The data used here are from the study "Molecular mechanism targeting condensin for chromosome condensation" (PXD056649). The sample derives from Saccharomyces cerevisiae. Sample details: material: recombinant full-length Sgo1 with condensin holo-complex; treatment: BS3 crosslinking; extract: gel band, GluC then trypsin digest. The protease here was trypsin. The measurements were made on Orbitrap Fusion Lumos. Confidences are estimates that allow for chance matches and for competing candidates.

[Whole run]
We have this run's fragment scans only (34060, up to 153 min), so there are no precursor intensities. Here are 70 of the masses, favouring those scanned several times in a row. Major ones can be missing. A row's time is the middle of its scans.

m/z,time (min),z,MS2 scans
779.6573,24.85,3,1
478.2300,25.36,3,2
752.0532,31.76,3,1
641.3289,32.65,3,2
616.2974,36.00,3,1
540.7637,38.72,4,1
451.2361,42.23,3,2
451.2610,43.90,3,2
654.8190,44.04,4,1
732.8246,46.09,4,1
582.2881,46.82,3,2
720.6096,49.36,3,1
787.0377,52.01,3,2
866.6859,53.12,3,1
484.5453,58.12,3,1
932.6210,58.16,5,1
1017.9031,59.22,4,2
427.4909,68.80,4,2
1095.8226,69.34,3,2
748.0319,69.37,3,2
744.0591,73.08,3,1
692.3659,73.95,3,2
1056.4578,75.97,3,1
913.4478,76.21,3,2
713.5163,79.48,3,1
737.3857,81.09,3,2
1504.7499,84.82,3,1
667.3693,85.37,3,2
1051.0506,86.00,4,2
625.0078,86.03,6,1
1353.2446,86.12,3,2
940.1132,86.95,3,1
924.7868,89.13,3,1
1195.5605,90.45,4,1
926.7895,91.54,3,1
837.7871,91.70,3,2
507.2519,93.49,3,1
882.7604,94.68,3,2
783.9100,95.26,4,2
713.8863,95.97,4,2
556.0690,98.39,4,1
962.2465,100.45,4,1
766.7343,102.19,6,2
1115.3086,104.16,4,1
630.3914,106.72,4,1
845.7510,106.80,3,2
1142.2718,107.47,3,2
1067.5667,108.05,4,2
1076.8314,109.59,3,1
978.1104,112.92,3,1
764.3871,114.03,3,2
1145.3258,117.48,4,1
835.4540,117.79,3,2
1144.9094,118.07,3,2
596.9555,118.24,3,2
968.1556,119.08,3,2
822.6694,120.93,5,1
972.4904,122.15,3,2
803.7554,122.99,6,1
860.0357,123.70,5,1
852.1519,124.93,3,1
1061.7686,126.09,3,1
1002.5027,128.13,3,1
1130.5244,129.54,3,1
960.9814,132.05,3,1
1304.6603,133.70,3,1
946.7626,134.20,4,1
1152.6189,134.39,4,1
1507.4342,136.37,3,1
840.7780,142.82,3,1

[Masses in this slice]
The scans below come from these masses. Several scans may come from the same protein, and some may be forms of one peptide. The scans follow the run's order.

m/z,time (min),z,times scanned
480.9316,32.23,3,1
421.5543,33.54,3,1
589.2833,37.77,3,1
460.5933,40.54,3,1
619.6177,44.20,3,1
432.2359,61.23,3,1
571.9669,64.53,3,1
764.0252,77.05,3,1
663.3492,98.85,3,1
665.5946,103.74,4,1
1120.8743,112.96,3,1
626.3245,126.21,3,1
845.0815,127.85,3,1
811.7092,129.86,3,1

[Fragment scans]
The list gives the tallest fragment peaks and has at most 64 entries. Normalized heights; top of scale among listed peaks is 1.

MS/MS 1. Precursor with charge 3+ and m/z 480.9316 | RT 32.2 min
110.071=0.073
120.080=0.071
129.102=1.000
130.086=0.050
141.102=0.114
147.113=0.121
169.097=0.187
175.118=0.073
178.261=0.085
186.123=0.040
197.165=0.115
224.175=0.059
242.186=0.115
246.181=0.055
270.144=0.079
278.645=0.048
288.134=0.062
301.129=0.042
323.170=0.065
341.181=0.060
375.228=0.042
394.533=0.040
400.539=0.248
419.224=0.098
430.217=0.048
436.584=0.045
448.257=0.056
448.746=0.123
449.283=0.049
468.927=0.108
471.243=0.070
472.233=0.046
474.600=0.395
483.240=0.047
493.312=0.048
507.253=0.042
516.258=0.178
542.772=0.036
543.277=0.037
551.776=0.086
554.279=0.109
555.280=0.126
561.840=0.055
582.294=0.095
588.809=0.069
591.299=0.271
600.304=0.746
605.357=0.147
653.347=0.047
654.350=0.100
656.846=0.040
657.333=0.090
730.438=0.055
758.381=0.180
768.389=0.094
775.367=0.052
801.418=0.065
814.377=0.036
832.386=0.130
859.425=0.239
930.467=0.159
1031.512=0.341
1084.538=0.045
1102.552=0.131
Best match: KIPATATTTHGNTK, probability 99%
Source protein: Vacuolar membrane-associated protein IML1 (IML1, P47170)
Identified fragments: 110.071 (imm(H)), 129.102 (y1-H2O), 130.086 (y1-NH3), 141.102 (PA-CO internal), 147.113 (y1), 169.097 (PA internal), 224.175 (b2-H2O), 242.186 (b2), 270.144 (PAT internal), 278.645 (y5++), 341.181 (PATA internal), 400.539 (y12+++), 419.224 (y4), 430.217 (y8++), 493.312 (b5-H2O), 507.253 (y10-H2O++), 516.258 (y10++), 542.772 (y11-H2O++), 543.277 (PATATT internal), 551.776 (y11++), 588.809 (b12-NH3++), 591.299 (y12-H2O++), 600.304 (y12++), 656.846 (y13++), 657.333 (y6), 758.381 (y7), 859.425 (y8), 930.467 (y9), 1031.512 (y10), 1084.538 (y11-H2O), 1102.552 (y11)

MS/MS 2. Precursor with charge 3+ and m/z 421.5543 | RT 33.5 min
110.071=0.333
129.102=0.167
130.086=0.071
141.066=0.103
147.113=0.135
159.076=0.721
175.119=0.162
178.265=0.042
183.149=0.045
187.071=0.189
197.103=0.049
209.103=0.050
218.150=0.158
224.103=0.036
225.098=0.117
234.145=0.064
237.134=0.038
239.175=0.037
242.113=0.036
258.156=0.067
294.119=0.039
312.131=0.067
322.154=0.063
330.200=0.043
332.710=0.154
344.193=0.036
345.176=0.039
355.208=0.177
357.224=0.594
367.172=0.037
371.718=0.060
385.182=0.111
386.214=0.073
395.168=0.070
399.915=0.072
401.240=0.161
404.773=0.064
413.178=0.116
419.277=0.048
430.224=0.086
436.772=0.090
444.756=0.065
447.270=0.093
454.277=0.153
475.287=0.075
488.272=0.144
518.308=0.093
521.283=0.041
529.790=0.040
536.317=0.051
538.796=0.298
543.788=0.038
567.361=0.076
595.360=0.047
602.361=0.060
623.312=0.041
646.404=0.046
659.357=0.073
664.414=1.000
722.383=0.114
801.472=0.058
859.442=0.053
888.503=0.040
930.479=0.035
Best match: DATSSHPIVHAK, probability 99%
Source protein: RHO1 GDP-GTP exchange protein 2 (ROM2, P51862)
Identified fragments: 110.071 (imm(H)), 129.102 (y1-H2O), 130.086 (y1-NH3), 147.113 (y1), 159.076 (a2), 187.071 (b2), 197.103 (SH-CO internal), 209.103 (HA internal), 218.150 (y2), 225.098 (SH internal), 237.134 (VH internal), 294.119 (SSH-H2O internal), 312.131 (SSH internal), 332.710 (y6++), 355.208 (y3), 401.240 (y7++), 413.178 (TSSH internal), 444.756 (y8++), 447.270 (HPIV internal), 454.277 (y4), 488.272 (y9++), 518.308 (PIVHA internal), 529.790 (y10-H2O++), 538.796 (y10++), 567.361 (y5), 664.414 (y6), 801.472 (y7), 888.503 (y8)

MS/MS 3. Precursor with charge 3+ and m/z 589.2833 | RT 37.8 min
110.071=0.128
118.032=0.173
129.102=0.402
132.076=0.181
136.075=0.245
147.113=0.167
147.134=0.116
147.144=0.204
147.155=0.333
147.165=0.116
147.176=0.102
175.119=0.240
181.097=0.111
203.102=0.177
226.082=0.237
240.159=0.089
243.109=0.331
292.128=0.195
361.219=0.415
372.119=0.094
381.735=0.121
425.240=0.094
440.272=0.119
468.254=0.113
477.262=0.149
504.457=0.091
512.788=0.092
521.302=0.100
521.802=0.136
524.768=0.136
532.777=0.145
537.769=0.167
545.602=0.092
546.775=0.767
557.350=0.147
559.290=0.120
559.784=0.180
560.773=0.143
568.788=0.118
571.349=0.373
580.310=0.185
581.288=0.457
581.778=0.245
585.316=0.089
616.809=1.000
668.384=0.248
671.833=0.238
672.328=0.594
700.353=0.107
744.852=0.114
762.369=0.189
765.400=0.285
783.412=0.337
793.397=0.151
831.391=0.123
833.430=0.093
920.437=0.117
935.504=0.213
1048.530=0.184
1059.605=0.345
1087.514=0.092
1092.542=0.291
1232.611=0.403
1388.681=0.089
Best match: NQYQPSSQEDKSVQK, probability 75% or another sequence or form, probability 25%
Source protein: Phosphatidylinositol 4,5-bisphosphate-binding protein SLM1 (SLM1, P40485), if the peptide is right
Identified fragments: 129.102 (y1-H2O), 136.075 (imm(Y)), 147.113 (y1), 226.082 (b2-NH3), 243.109 (b2), 524.768 (y9++), 616.809 (y11++), 671.833 (y12-H2O++), 672.328 (y12-NH3++), 762.369 (y13++), 833.430 (y7), 1048.530 (y9), 1232.611 (y11)

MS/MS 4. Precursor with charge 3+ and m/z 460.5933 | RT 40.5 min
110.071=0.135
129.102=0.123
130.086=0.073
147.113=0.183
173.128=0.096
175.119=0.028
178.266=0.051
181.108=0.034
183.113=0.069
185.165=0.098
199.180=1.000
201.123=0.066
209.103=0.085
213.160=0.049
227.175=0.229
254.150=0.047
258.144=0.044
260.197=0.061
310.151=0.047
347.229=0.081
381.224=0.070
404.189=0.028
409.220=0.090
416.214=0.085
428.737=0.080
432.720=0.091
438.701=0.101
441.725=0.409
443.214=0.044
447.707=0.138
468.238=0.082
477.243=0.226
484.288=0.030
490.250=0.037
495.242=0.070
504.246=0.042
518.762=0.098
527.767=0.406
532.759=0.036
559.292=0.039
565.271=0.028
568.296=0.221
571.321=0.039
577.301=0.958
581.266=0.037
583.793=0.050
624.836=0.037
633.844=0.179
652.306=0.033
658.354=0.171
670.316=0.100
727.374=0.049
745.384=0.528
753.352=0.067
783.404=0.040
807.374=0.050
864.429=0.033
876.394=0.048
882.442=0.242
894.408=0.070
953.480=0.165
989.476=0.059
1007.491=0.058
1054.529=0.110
Best match: LIVTAHSSSHSIK, probability 99%
Source protein: RHO1 GDP-GTP exchange protein 2 (ROM2, P51862)
Identified fragments: 110.071 (imm(H)), 129.102 (y1-H2O), 130.086 (y1-NH3), 147.113 (y1), 173.128 (VT-CO internal), 181.108 (AH-CO internal), 183.113 (VT-H2O internal), 185.165 (IV-CO internal), 199.180 (a2), 201.123 (VT internal), 209.103 (AH internal), 213.160 (IV internal), 227.175 (b2), 260.197 (y2), 310.151 (TAH internal), 347.229 (y3), 409.220 (VTAH internal), 432.720 (y8-H2O++), 441.725 (y8++), 468.238 (y9-H2O++), 477.243 (y9++), 484.288 (y4), 518.762 (y10-H2O++), 527.767 (y10++), 568.296 (y11-H2O++), 571.321 (y5), 577.301 (y11++), 624.836 (y12-H2O++), 633.844 (y12++), 658.354 (y6), 727.374 (y7-H2O), 745.384 (y7), 864.429 (y8-H2O), 882.442 (y8), 953.480 (y9), 1054.529 (y10)

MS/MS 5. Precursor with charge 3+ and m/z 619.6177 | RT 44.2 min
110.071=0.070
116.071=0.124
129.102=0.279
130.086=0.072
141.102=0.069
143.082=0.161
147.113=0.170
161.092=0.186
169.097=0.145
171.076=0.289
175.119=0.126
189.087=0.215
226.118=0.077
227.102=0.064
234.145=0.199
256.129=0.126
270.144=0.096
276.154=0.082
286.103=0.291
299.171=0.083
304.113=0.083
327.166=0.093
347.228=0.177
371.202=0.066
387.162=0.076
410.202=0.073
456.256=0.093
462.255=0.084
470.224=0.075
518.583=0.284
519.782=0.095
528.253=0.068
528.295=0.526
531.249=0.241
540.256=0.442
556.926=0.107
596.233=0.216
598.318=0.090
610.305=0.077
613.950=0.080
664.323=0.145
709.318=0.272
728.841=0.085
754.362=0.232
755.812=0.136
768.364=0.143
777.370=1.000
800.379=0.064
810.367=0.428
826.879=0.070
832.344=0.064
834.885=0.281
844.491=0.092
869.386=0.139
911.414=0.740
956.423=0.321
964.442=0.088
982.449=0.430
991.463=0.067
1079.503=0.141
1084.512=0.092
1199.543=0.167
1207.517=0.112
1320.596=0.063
Best match: STDPEKDKSDYEDLSK, probability 99%
Source protein: RHO1 GDP-GTP exchange protein 2 (ROM2, P51862)
Identified fragments: 129.102 (y1-H2O), 130.086 (y1-NH3), 147.113 (y1), 161.092 (a2), 171.076 (b2-H2O), 189.087 (b2), 227.102 (PE internal), 234.145 (y2), 286.103 (b3-H2O), 304.113 (b3), 347.228 (y3), 462.255 (y4), 470.224 (DPEK internal), 518.583 (y13+++), 556.926 (y14+++), 598.318 (PEKDK internal), 664.323 (y11++), 728.841 (y12++), 754.362 (y6), 755.812 (b13++), 768.364 (y13-H2O++), 777.370 (y13++), 834.885 (y14++), 869.386 (y7), 956.423 (y8), 1084.512 (y9), 1199.543 (y10)

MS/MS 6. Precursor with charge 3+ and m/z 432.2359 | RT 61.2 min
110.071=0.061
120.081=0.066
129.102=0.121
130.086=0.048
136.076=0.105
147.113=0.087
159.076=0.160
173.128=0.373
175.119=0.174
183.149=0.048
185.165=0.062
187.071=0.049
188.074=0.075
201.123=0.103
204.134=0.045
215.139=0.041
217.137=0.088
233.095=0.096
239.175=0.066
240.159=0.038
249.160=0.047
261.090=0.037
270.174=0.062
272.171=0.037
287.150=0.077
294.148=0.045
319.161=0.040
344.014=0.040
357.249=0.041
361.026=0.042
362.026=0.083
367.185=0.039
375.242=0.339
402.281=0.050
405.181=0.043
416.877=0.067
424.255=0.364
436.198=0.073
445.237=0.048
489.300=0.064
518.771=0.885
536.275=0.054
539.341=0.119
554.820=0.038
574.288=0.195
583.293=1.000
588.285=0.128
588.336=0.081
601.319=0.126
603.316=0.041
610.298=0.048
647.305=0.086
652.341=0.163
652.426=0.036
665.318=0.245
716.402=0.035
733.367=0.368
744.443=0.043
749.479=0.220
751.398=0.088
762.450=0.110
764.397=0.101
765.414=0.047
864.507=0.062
Best match: DAMIDPLHVKR, probability 99%
Source protein: Vacuolar membrane-associated protein IML1 (IML1, P47170)
Identified fragments: 110.071 (imm(H)), 159.076 (a2), 175.119 (y1), 187.071 (b2), 270.174 (y4++), 375.242 (y6++), 402.281 (y3), 489.300 (y8++), 539.341 (y4), 554.820 (y9++), 652.426 (y5), 749.479 (y6), 864.507 (y7)

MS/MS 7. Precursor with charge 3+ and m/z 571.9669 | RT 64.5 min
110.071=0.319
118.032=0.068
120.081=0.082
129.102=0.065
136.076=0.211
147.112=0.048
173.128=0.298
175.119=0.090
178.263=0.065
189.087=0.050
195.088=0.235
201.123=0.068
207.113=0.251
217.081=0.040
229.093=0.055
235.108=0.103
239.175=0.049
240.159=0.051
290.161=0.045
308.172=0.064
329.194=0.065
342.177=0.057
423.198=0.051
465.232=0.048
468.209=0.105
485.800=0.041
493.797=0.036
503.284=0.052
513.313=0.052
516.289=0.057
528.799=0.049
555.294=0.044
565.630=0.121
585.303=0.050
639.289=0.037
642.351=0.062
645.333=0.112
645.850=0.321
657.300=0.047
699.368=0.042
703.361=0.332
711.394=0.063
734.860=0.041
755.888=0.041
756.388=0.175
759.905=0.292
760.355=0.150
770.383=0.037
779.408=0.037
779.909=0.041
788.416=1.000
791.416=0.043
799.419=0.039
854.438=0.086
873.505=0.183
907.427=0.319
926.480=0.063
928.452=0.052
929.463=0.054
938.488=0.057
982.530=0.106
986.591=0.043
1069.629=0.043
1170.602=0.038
Best match: HGIDSFLSQGVSRPGR as its M+1 isotope, probability 99%
Source protein: RHO1 GDP-GTP exchange protein 2 (ROM2, P51862) (or a close relative)
Identified fragments: 110.071 (imm(H)), 120.081 (imm(F)), 173.128 (LS-CO internal), 175.119 (y1), 195.088 (b2), 201.123 (LS internal), 207.113 (SF-CO internal), 235.108 (SF internal), 290.161 (b3-H2O), 308.172 (b3), 329.194 (y3), 423.198 (b4), 528.799 (y10++), 565.630 (prec-H2O+++), 639.289 (b6-H2O), 645.850 (y12++), 657.300 (b6), 703.361 (y13++), 711.394 (y7-NH3), 759.905 (y14++), 770.383 (b7), 779.408 (y15-H2O++), 779.909 (y15-NH3++), 788.416 (y15++), 926.480 (y9-NH3)

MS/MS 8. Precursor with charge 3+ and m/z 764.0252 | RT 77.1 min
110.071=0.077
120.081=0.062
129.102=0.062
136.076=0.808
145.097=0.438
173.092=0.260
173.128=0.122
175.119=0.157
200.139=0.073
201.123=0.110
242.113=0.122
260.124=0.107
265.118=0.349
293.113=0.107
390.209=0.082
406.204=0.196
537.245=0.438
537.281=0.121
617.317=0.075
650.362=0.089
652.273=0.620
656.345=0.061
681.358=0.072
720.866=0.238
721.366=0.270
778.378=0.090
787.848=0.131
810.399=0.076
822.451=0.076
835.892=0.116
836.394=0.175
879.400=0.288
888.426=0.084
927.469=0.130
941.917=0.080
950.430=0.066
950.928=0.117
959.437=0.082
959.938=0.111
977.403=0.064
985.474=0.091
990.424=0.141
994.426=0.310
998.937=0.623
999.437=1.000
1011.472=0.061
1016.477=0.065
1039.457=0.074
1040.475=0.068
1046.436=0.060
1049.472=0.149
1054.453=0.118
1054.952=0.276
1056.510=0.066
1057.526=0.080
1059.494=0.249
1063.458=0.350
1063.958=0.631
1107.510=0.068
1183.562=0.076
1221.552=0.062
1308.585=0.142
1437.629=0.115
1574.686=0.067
Best match: TASIETLHESNLDNLDMGSSR, probability 99%
Source protein: Uncharacterized protein YBR071W (YBR071W, P38243)
Identified fragments: 110.071 (imm(H)), 145.097 (a2), 173.092 (b2), 175.119 (y1), 242.113 (b3-H2O), 260.124 (b3), 406.204 (y4), 537.245 (y5), 652.273 (y6), 787.848 (y14++), 879.400 (y8), 950.430 (y17-H2O++), 950.928 (y17-NH3++), 959.437 (y17++), 959.938 (y17++ isotope), 977.403 (y9-NH3), 994.426 (y9), 1049.472 (b20-H2O++), 1059.494 (y19++), 1107.510 (y10), 1183.562 (b11), 1221.552 (y11), 1308.585 (y12), 1437.629 (y13), 1574.686 (y14)

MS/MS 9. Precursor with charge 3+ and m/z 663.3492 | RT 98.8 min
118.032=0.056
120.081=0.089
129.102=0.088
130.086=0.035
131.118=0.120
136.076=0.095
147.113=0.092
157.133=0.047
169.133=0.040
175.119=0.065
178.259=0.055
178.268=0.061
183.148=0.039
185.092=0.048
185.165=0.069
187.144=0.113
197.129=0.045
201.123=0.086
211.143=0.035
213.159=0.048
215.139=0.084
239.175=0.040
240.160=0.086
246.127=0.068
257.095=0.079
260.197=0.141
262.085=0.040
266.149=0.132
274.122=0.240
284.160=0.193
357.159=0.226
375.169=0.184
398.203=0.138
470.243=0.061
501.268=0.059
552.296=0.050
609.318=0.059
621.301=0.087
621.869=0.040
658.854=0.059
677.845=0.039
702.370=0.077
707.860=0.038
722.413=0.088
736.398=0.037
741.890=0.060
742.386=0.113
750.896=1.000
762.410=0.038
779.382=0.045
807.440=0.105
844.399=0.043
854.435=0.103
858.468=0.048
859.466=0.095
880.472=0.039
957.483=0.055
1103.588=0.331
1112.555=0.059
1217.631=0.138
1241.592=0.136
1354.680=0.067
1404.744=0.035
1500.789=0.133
Best match: LC(+57.02)TIPSVNPFHSFVEIK, probability 99%
Source protein: Vacuolar membrane-associated protein IML1 (IML1, P47170)
Identified fragments: 120.081 (imm(F)), 129.102 (y1-H2O), 130.086 (y1-NH3), 147.113 (y1), 183.148 (IP-CO internal), 185.092 (PS internal), 187.144 (TI-CO internal), 197.129 (TI-H2O internal), 211.143 (IP internal), 215.139 (TI internal), 246.127 (a2), 260.197 (y2), 262.085 (C(+57.02)T internal), 266.149 (PSV-H2O internal), 274.122 (b2), 284.160 (PSV internal), 357.159 (b3-H2O), 375.169 (b3), 398.203 (PSVN internal), 470.243 (b4-H2O), 552.296 (y9++), 609.318 (y10++), 658.854 (y11++), 702.370 (y12++), 722.413 (y6), 741.890 (y13-H2O++), 742.386 (y13-NH3++), 750.896 (y13++), 807.440 (y14++), 859.466 (y7), 1103.588 (y9), 1217.631 (y10), 1500.789 (y13)

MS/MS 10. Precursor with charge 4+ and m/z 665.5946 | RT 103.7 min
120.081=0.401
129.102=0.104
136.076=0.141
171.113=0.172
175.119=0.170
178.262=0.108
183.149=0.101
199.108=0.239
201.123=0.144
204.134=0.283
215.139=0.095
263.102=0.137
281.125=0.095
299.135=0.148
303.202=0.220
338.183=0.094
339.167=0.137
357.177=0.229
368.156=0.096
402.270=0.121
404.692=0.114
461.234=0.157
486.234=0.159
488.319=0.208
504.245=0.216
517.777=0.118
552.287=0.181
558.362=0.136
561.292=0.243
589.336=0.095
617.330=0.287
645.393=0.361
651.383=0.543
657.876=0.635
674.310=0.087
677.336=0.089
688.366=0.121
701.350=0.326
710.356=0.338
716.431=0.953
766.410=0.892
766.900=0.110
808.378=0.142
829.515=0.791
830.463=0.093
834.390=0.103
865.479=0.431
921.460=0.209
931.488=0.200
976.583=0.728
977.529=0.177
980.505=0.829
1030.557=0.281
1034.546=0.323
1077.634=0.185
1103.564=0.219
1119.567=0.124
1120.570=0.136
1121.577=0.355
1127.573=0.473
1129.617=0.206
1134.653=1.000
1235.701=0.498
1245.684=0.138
Best match: HTTTHVMIISPGSGLFDVDYSLLR, probability 99%
Source protein: Vacuolar membrane-associated protein IML1 (IML1, P47170)
Identified fragments: 120.081 (imm(F)), 136.076 (imm(Y)), 171.113 (GL internal), 175.119 (y1), 201.123 (IS internal), 263.102 (FD internal), 299.135 (PGSG internal), 338.183 (THV internal), 404.692 (b7++), 461.234 (b8++), 488.319 (y4), 517.777 (b9++), 552.287 (b10-H2O++), 561.292 (b10++), 651.383 (y5), 677.336 (b6), 701.350 (b14-H2O++), 710.356 (b14++), 766.410 (y6), 766.900 (b15++), 808.378 (b7), 865.479 (y7), 921.460 (b8), 980.505 (y8), 1034.546 (b9), 1103.564 (b10-H2O), 1121.577 (b10), 1127.573 (y9)

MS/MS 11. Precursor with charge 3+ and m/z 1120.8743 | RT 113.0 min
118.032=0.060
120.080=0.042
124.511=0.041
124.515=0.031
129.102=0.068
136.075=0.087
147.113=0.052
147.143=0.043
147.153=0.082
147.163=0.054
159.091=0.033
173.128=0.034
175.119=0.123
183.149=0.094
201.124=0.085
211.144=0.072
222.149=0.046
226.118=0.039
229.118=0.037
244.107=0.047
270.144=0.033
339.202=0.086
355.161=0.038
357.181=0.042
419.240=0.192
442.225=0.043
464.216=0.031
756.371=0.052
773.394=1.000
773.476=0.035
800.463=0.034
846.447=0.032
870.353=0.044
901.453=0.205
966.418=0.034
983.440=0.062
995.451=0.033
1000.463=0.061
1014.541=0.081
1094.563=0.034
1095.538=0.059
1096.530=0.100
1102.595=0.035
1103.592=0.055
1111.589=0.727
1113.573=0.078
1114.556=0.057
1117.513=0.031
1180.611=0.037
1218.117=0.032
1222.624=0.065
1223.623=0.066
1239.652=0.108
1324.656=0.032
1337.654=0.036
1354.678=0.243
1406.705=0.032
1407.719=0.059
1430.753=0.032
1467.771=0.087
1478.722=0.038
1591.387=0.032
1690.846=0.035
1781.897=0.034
Best match: GWTQWNNLISSNQNSYIDQPIQPQEPFR, probability 90%
Source protein: Post-transcriptional regulator MKT1 (MKT1, P40850)
Identified fragments: 120.080 (imm(F)), 136.075 (imm(Y)), 159.091 (imm(W)), 173.128 (IS-CO internal), 175.119 (y1), 183.149 (PI-CO internal), 201.124 (IS internal), 211.144 (PI internal), 226.118 (QP internal), 229.118 (ID internal), 244.107 (b2), 339.202 (QPI internal), 355.161 (PQE internal), 419.240 (y3), 442.225 (y7-H2O++), 756.371 (y6-NH3), 773.394 (y6), 870.353 (b7-NH3), 901.453 (y7), 983.440 (b8-NH3), 1000.463 (b8), 1014.541 (y8), 1094.563 (y9-NH3), 1095.538 (b9-H2O), 1096.530 (b9-NH3), 1111.589 (y9), 1222.624 (y10-NH3), 1223.623 (y10-NH3 isotope), 1239.652 (y10), 1337.654 (y11-NH3), 1354.678 (y11), 1467.771 (y12)

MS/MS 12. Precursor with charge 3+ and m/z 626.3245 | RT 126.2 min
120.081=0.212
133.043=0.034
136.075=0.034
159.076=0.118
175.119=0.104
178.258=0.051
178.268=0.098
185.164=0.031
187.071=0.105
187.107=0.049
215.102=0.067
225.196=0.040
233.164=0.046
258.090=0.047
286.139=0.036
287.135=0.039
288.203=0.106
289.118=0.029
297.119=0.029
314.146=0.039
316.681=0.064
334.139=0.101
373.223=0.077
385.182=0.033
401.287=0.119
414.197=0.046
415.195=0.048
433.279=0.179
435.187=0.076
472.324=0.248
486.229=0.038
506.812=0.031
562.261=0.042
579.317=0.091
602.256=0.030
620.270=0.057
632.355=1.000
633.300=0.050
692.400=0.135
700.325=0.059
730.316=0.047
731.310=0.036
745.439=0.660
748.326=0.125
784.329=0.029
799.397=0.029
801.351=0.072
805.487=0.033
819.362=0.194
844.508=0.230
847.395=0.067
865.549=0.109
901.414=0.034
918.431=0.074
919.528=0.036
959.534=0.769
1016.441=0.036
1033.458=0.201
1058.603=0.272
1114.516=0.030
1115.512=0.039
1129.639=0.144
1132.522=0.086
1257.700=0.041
Best match: DAFTGQQAVDVIC(+57.02)AIIR, probability 99%
Source protein: RHO1 GDP-GTP exchange protein 2 (ROM2, P51862)
Identified fragments: 120.081 (imm(F)), 133.043 (imm(C(cam))), 159.076 (a2), 175.119 (y1), 187.071 (b2), 187.107 (VD-CO internal), 215.102 (VD internal), 286.139 (AVD internal), 287.135 (TGQ internal), 288.203 (y2), 314.146 (GQQ internal), 316.681 (y5++), 334.139 (b3), 373.223 (y6++), 385.182 (GQQA internal), 401.287 (y3), 414.197 (QAVD internal), 415.195 (TGQQ internal), 435.187 (b4), 472.324 (y4), 602.256 (b6-H2O), 620.270 (b6), 632.355 (y5), 730.316 (b7-H2O), 745.439 (y6), 748.326 (b7), 801.351 (b8-H2O), 819.362 (b8), 844.508 (y7), 918.431 (b9), 959.534 (y8), 1033.458 (b10), 1058.603 (y9), 1114.516 (b11-H2O), 1115.512 (b11-H2O isotope), 1129.639 (y10), 1132.522 (b11), 1257.700 (y11)

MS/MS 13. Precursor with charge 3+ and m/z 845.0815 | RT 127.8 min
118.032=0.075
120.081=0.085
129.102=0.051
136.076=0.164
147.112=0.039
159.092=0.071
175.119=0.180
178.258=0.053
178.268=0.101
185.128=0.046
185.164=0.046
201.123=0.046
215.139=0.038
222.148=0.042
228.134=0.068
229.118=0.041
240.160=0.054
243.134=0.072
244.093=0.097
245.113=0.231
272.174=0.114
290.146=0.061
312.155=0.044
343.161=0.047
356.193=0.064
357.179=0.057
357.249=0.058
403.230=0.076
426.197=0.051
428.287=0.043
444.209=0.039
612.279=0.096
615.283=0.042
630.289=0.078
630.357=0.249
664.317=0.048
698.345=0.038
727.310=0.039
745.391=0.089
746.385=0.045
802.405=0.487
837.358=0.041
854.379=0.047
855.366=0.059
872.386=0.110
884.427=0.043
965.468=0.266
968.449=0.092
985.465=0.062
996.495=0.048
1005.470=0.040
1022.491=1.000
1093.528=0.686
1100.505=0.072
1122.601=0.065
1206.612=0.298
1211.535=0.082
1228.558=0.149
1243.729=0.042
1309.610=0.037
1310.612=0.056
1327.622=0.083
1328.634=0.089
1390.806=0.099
Best match: ESLNWNQIDQVLAGYGDNLIDR, probability 99%
Source protein: Vacuolar membrane-associated protein IML1 (IML1, P47170)
Identified fragments: 136.076 (imm(Y)), 159.092 (imm(W)), 175.119 (y1), 185.128 (LA internal), 201.123 (SL internal), 228.134 (LN internal), 229.118 (ID internal), 244.093 (DQ internal), 290.146 (y2), 312.155 (b3-H2O), 343.161 (DQV internal), 356.193 (NQI internal), 357.179 (QID internal), 403.230 (y3), 426.197 (b4-H2O), 444.209 (b4), 612.279 (b5-H2O), 630.289 (b5), 630.357 (y5), 727.310 (b6-NH3), 745.391 (y6), 802.405 (y7), 854.379 (b7-H2O), 855.366 (b7-NH3), 872.386 (b7), 965.468 (y8), 968.449 (b8-NH3), 985.465 (b8), 1005.470 (y9-NH3), 1022.491 (y9), 1093.528 (y10), 1100.505 (b9), 1206.612 (y11), 1211.535 (b10-NH3), 1228.558 (b10), 1309.610 (b11-H2O), 1310.612 (b11-NH3), 1327.622 (b11), 1328.634 (b11 isotope)

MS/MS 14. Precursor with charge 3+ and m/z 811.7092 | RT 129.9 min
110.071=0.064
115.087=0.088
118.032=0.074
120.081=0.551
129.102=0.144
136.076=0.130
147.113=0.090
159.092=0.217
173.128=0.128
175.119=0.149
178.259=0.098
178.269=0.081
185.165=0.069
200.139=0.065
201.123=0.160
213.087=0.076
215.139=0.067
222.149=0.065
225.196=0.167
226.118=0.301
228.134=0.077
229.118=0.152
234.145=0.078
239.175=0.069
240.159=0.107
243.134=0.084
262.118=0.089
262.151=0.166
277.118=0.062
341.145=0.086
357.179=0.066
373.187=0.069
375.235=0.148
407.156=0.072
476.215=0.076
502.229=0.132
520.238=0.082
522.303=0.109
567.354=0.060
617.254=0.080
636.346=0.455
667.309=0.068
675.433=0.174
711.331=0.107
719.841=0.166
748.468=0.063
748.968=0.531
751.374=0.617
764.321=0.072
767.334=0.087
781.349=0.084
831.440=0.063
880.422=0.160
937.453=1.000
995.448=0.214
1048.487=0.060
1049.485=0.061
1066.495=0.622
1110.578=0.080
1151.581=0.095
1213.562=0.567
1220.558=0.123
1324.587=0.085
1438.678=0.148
Best match: LDSGFFNVDPQFEWDNFISR, probability 99%
Source protein: Phosphatidylinositol 4,5-bisphosphate-binding protein SLM1 (SLM1, P40485)
Identified fragments: 120.081 (imm(F)), 159.092 (imm(W)), 175.119 (y1), 201.123 (a2), 213.087 (DP internal), 226.118 (PQ internal), 229.118 (b2), 262.118 (FN internal), 262.151 (y2), 277.118 (FE internal), 341.145 (DPQ internal), 373.187 (PQF internal), 375.235 (y3), 407.156 (DSGF internal), 476.215 (FNVD internal), 502.229 (b5-H2O), 520.238 (b5), 522.303 (y4), 636.346 (y5), 667.309 (b6), 711.331 (y11-NH3++), 719.841 (y11++), 751.374 (y6), 764.321 (b7-NH3), 781.349 (b7), 880.422 (b8), 937.453 (y7), 995.448 (b9), 1048.487 (y8-H2O), 1049.485 (y8-H2O isotope), 1066.495 (y8), 1213.562 (y9), 1220.558 (b11), 1324.587 (y10-NH3), 1438.678 (y11)

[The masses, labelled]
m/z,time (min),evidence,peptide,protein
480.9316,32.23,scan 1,KIPATATTTHGNTK,IML1
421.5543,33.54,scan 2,DATSSHPIVHAK,ROM2
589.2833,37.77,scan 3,NQYQPSSQEDKSVQK (uncertain),"SLM1, if the peptide is right"
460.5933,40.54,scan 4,LIVTAHSSSHSIK,ROM2
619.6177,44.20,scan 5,STDPEKDKSDYEDLSK,ROM2
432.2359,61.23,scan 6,DAMIDPLHVKR,IML1
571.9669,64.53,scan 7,HGIDSFLSQGVSRPGR as its M+1 isotope,ROM2 (or a close relative)
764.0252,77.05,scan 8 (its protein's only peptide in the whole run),TASIETLHESNLDNLDMGSSR,YBR071W (rests on one peptide)
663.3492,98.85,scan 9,LC(+57.02)TIPSVNPFHSFVEIK,IML1
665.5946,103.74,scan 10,HTTTHVMIISPGSGLFDVDYSLLR,IML1
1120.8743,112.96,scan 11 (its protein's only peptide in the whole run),GWTQWNNLISSNQNSYIDQPIQPQEPFR,MKT1 (rests on one peptide)
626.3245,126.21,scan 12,DAFTGQQAVDVIC(+57.02)AIIR,ROM2
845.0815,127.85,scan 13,ESLNWNQIDQVLAGYGDNLIDR,IML1
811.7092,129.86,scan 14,LDSGFFNVDPQFEWDNFISR,SLM1

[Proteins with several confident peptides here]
- Scans 1, 6, 9, 10 and 13: 5 peptides of Vacuolar membrane-associated protein IML1 (IML1, P47170). These scans cover residues 431-454, 600-613, 1039-1071 and 1417-1433 of its 1584 residues.
- Scans 2, 4, 5, 7 and 12: 5 peptides of RHO1 GDP-GTP exchange protein 2 (ROM2, P51862). These scans cover residues 132-143, 446-462, 790-805, 816-831 and 1152-1164 of its 1356 residues. 1 of the peptides could also come from a close relative.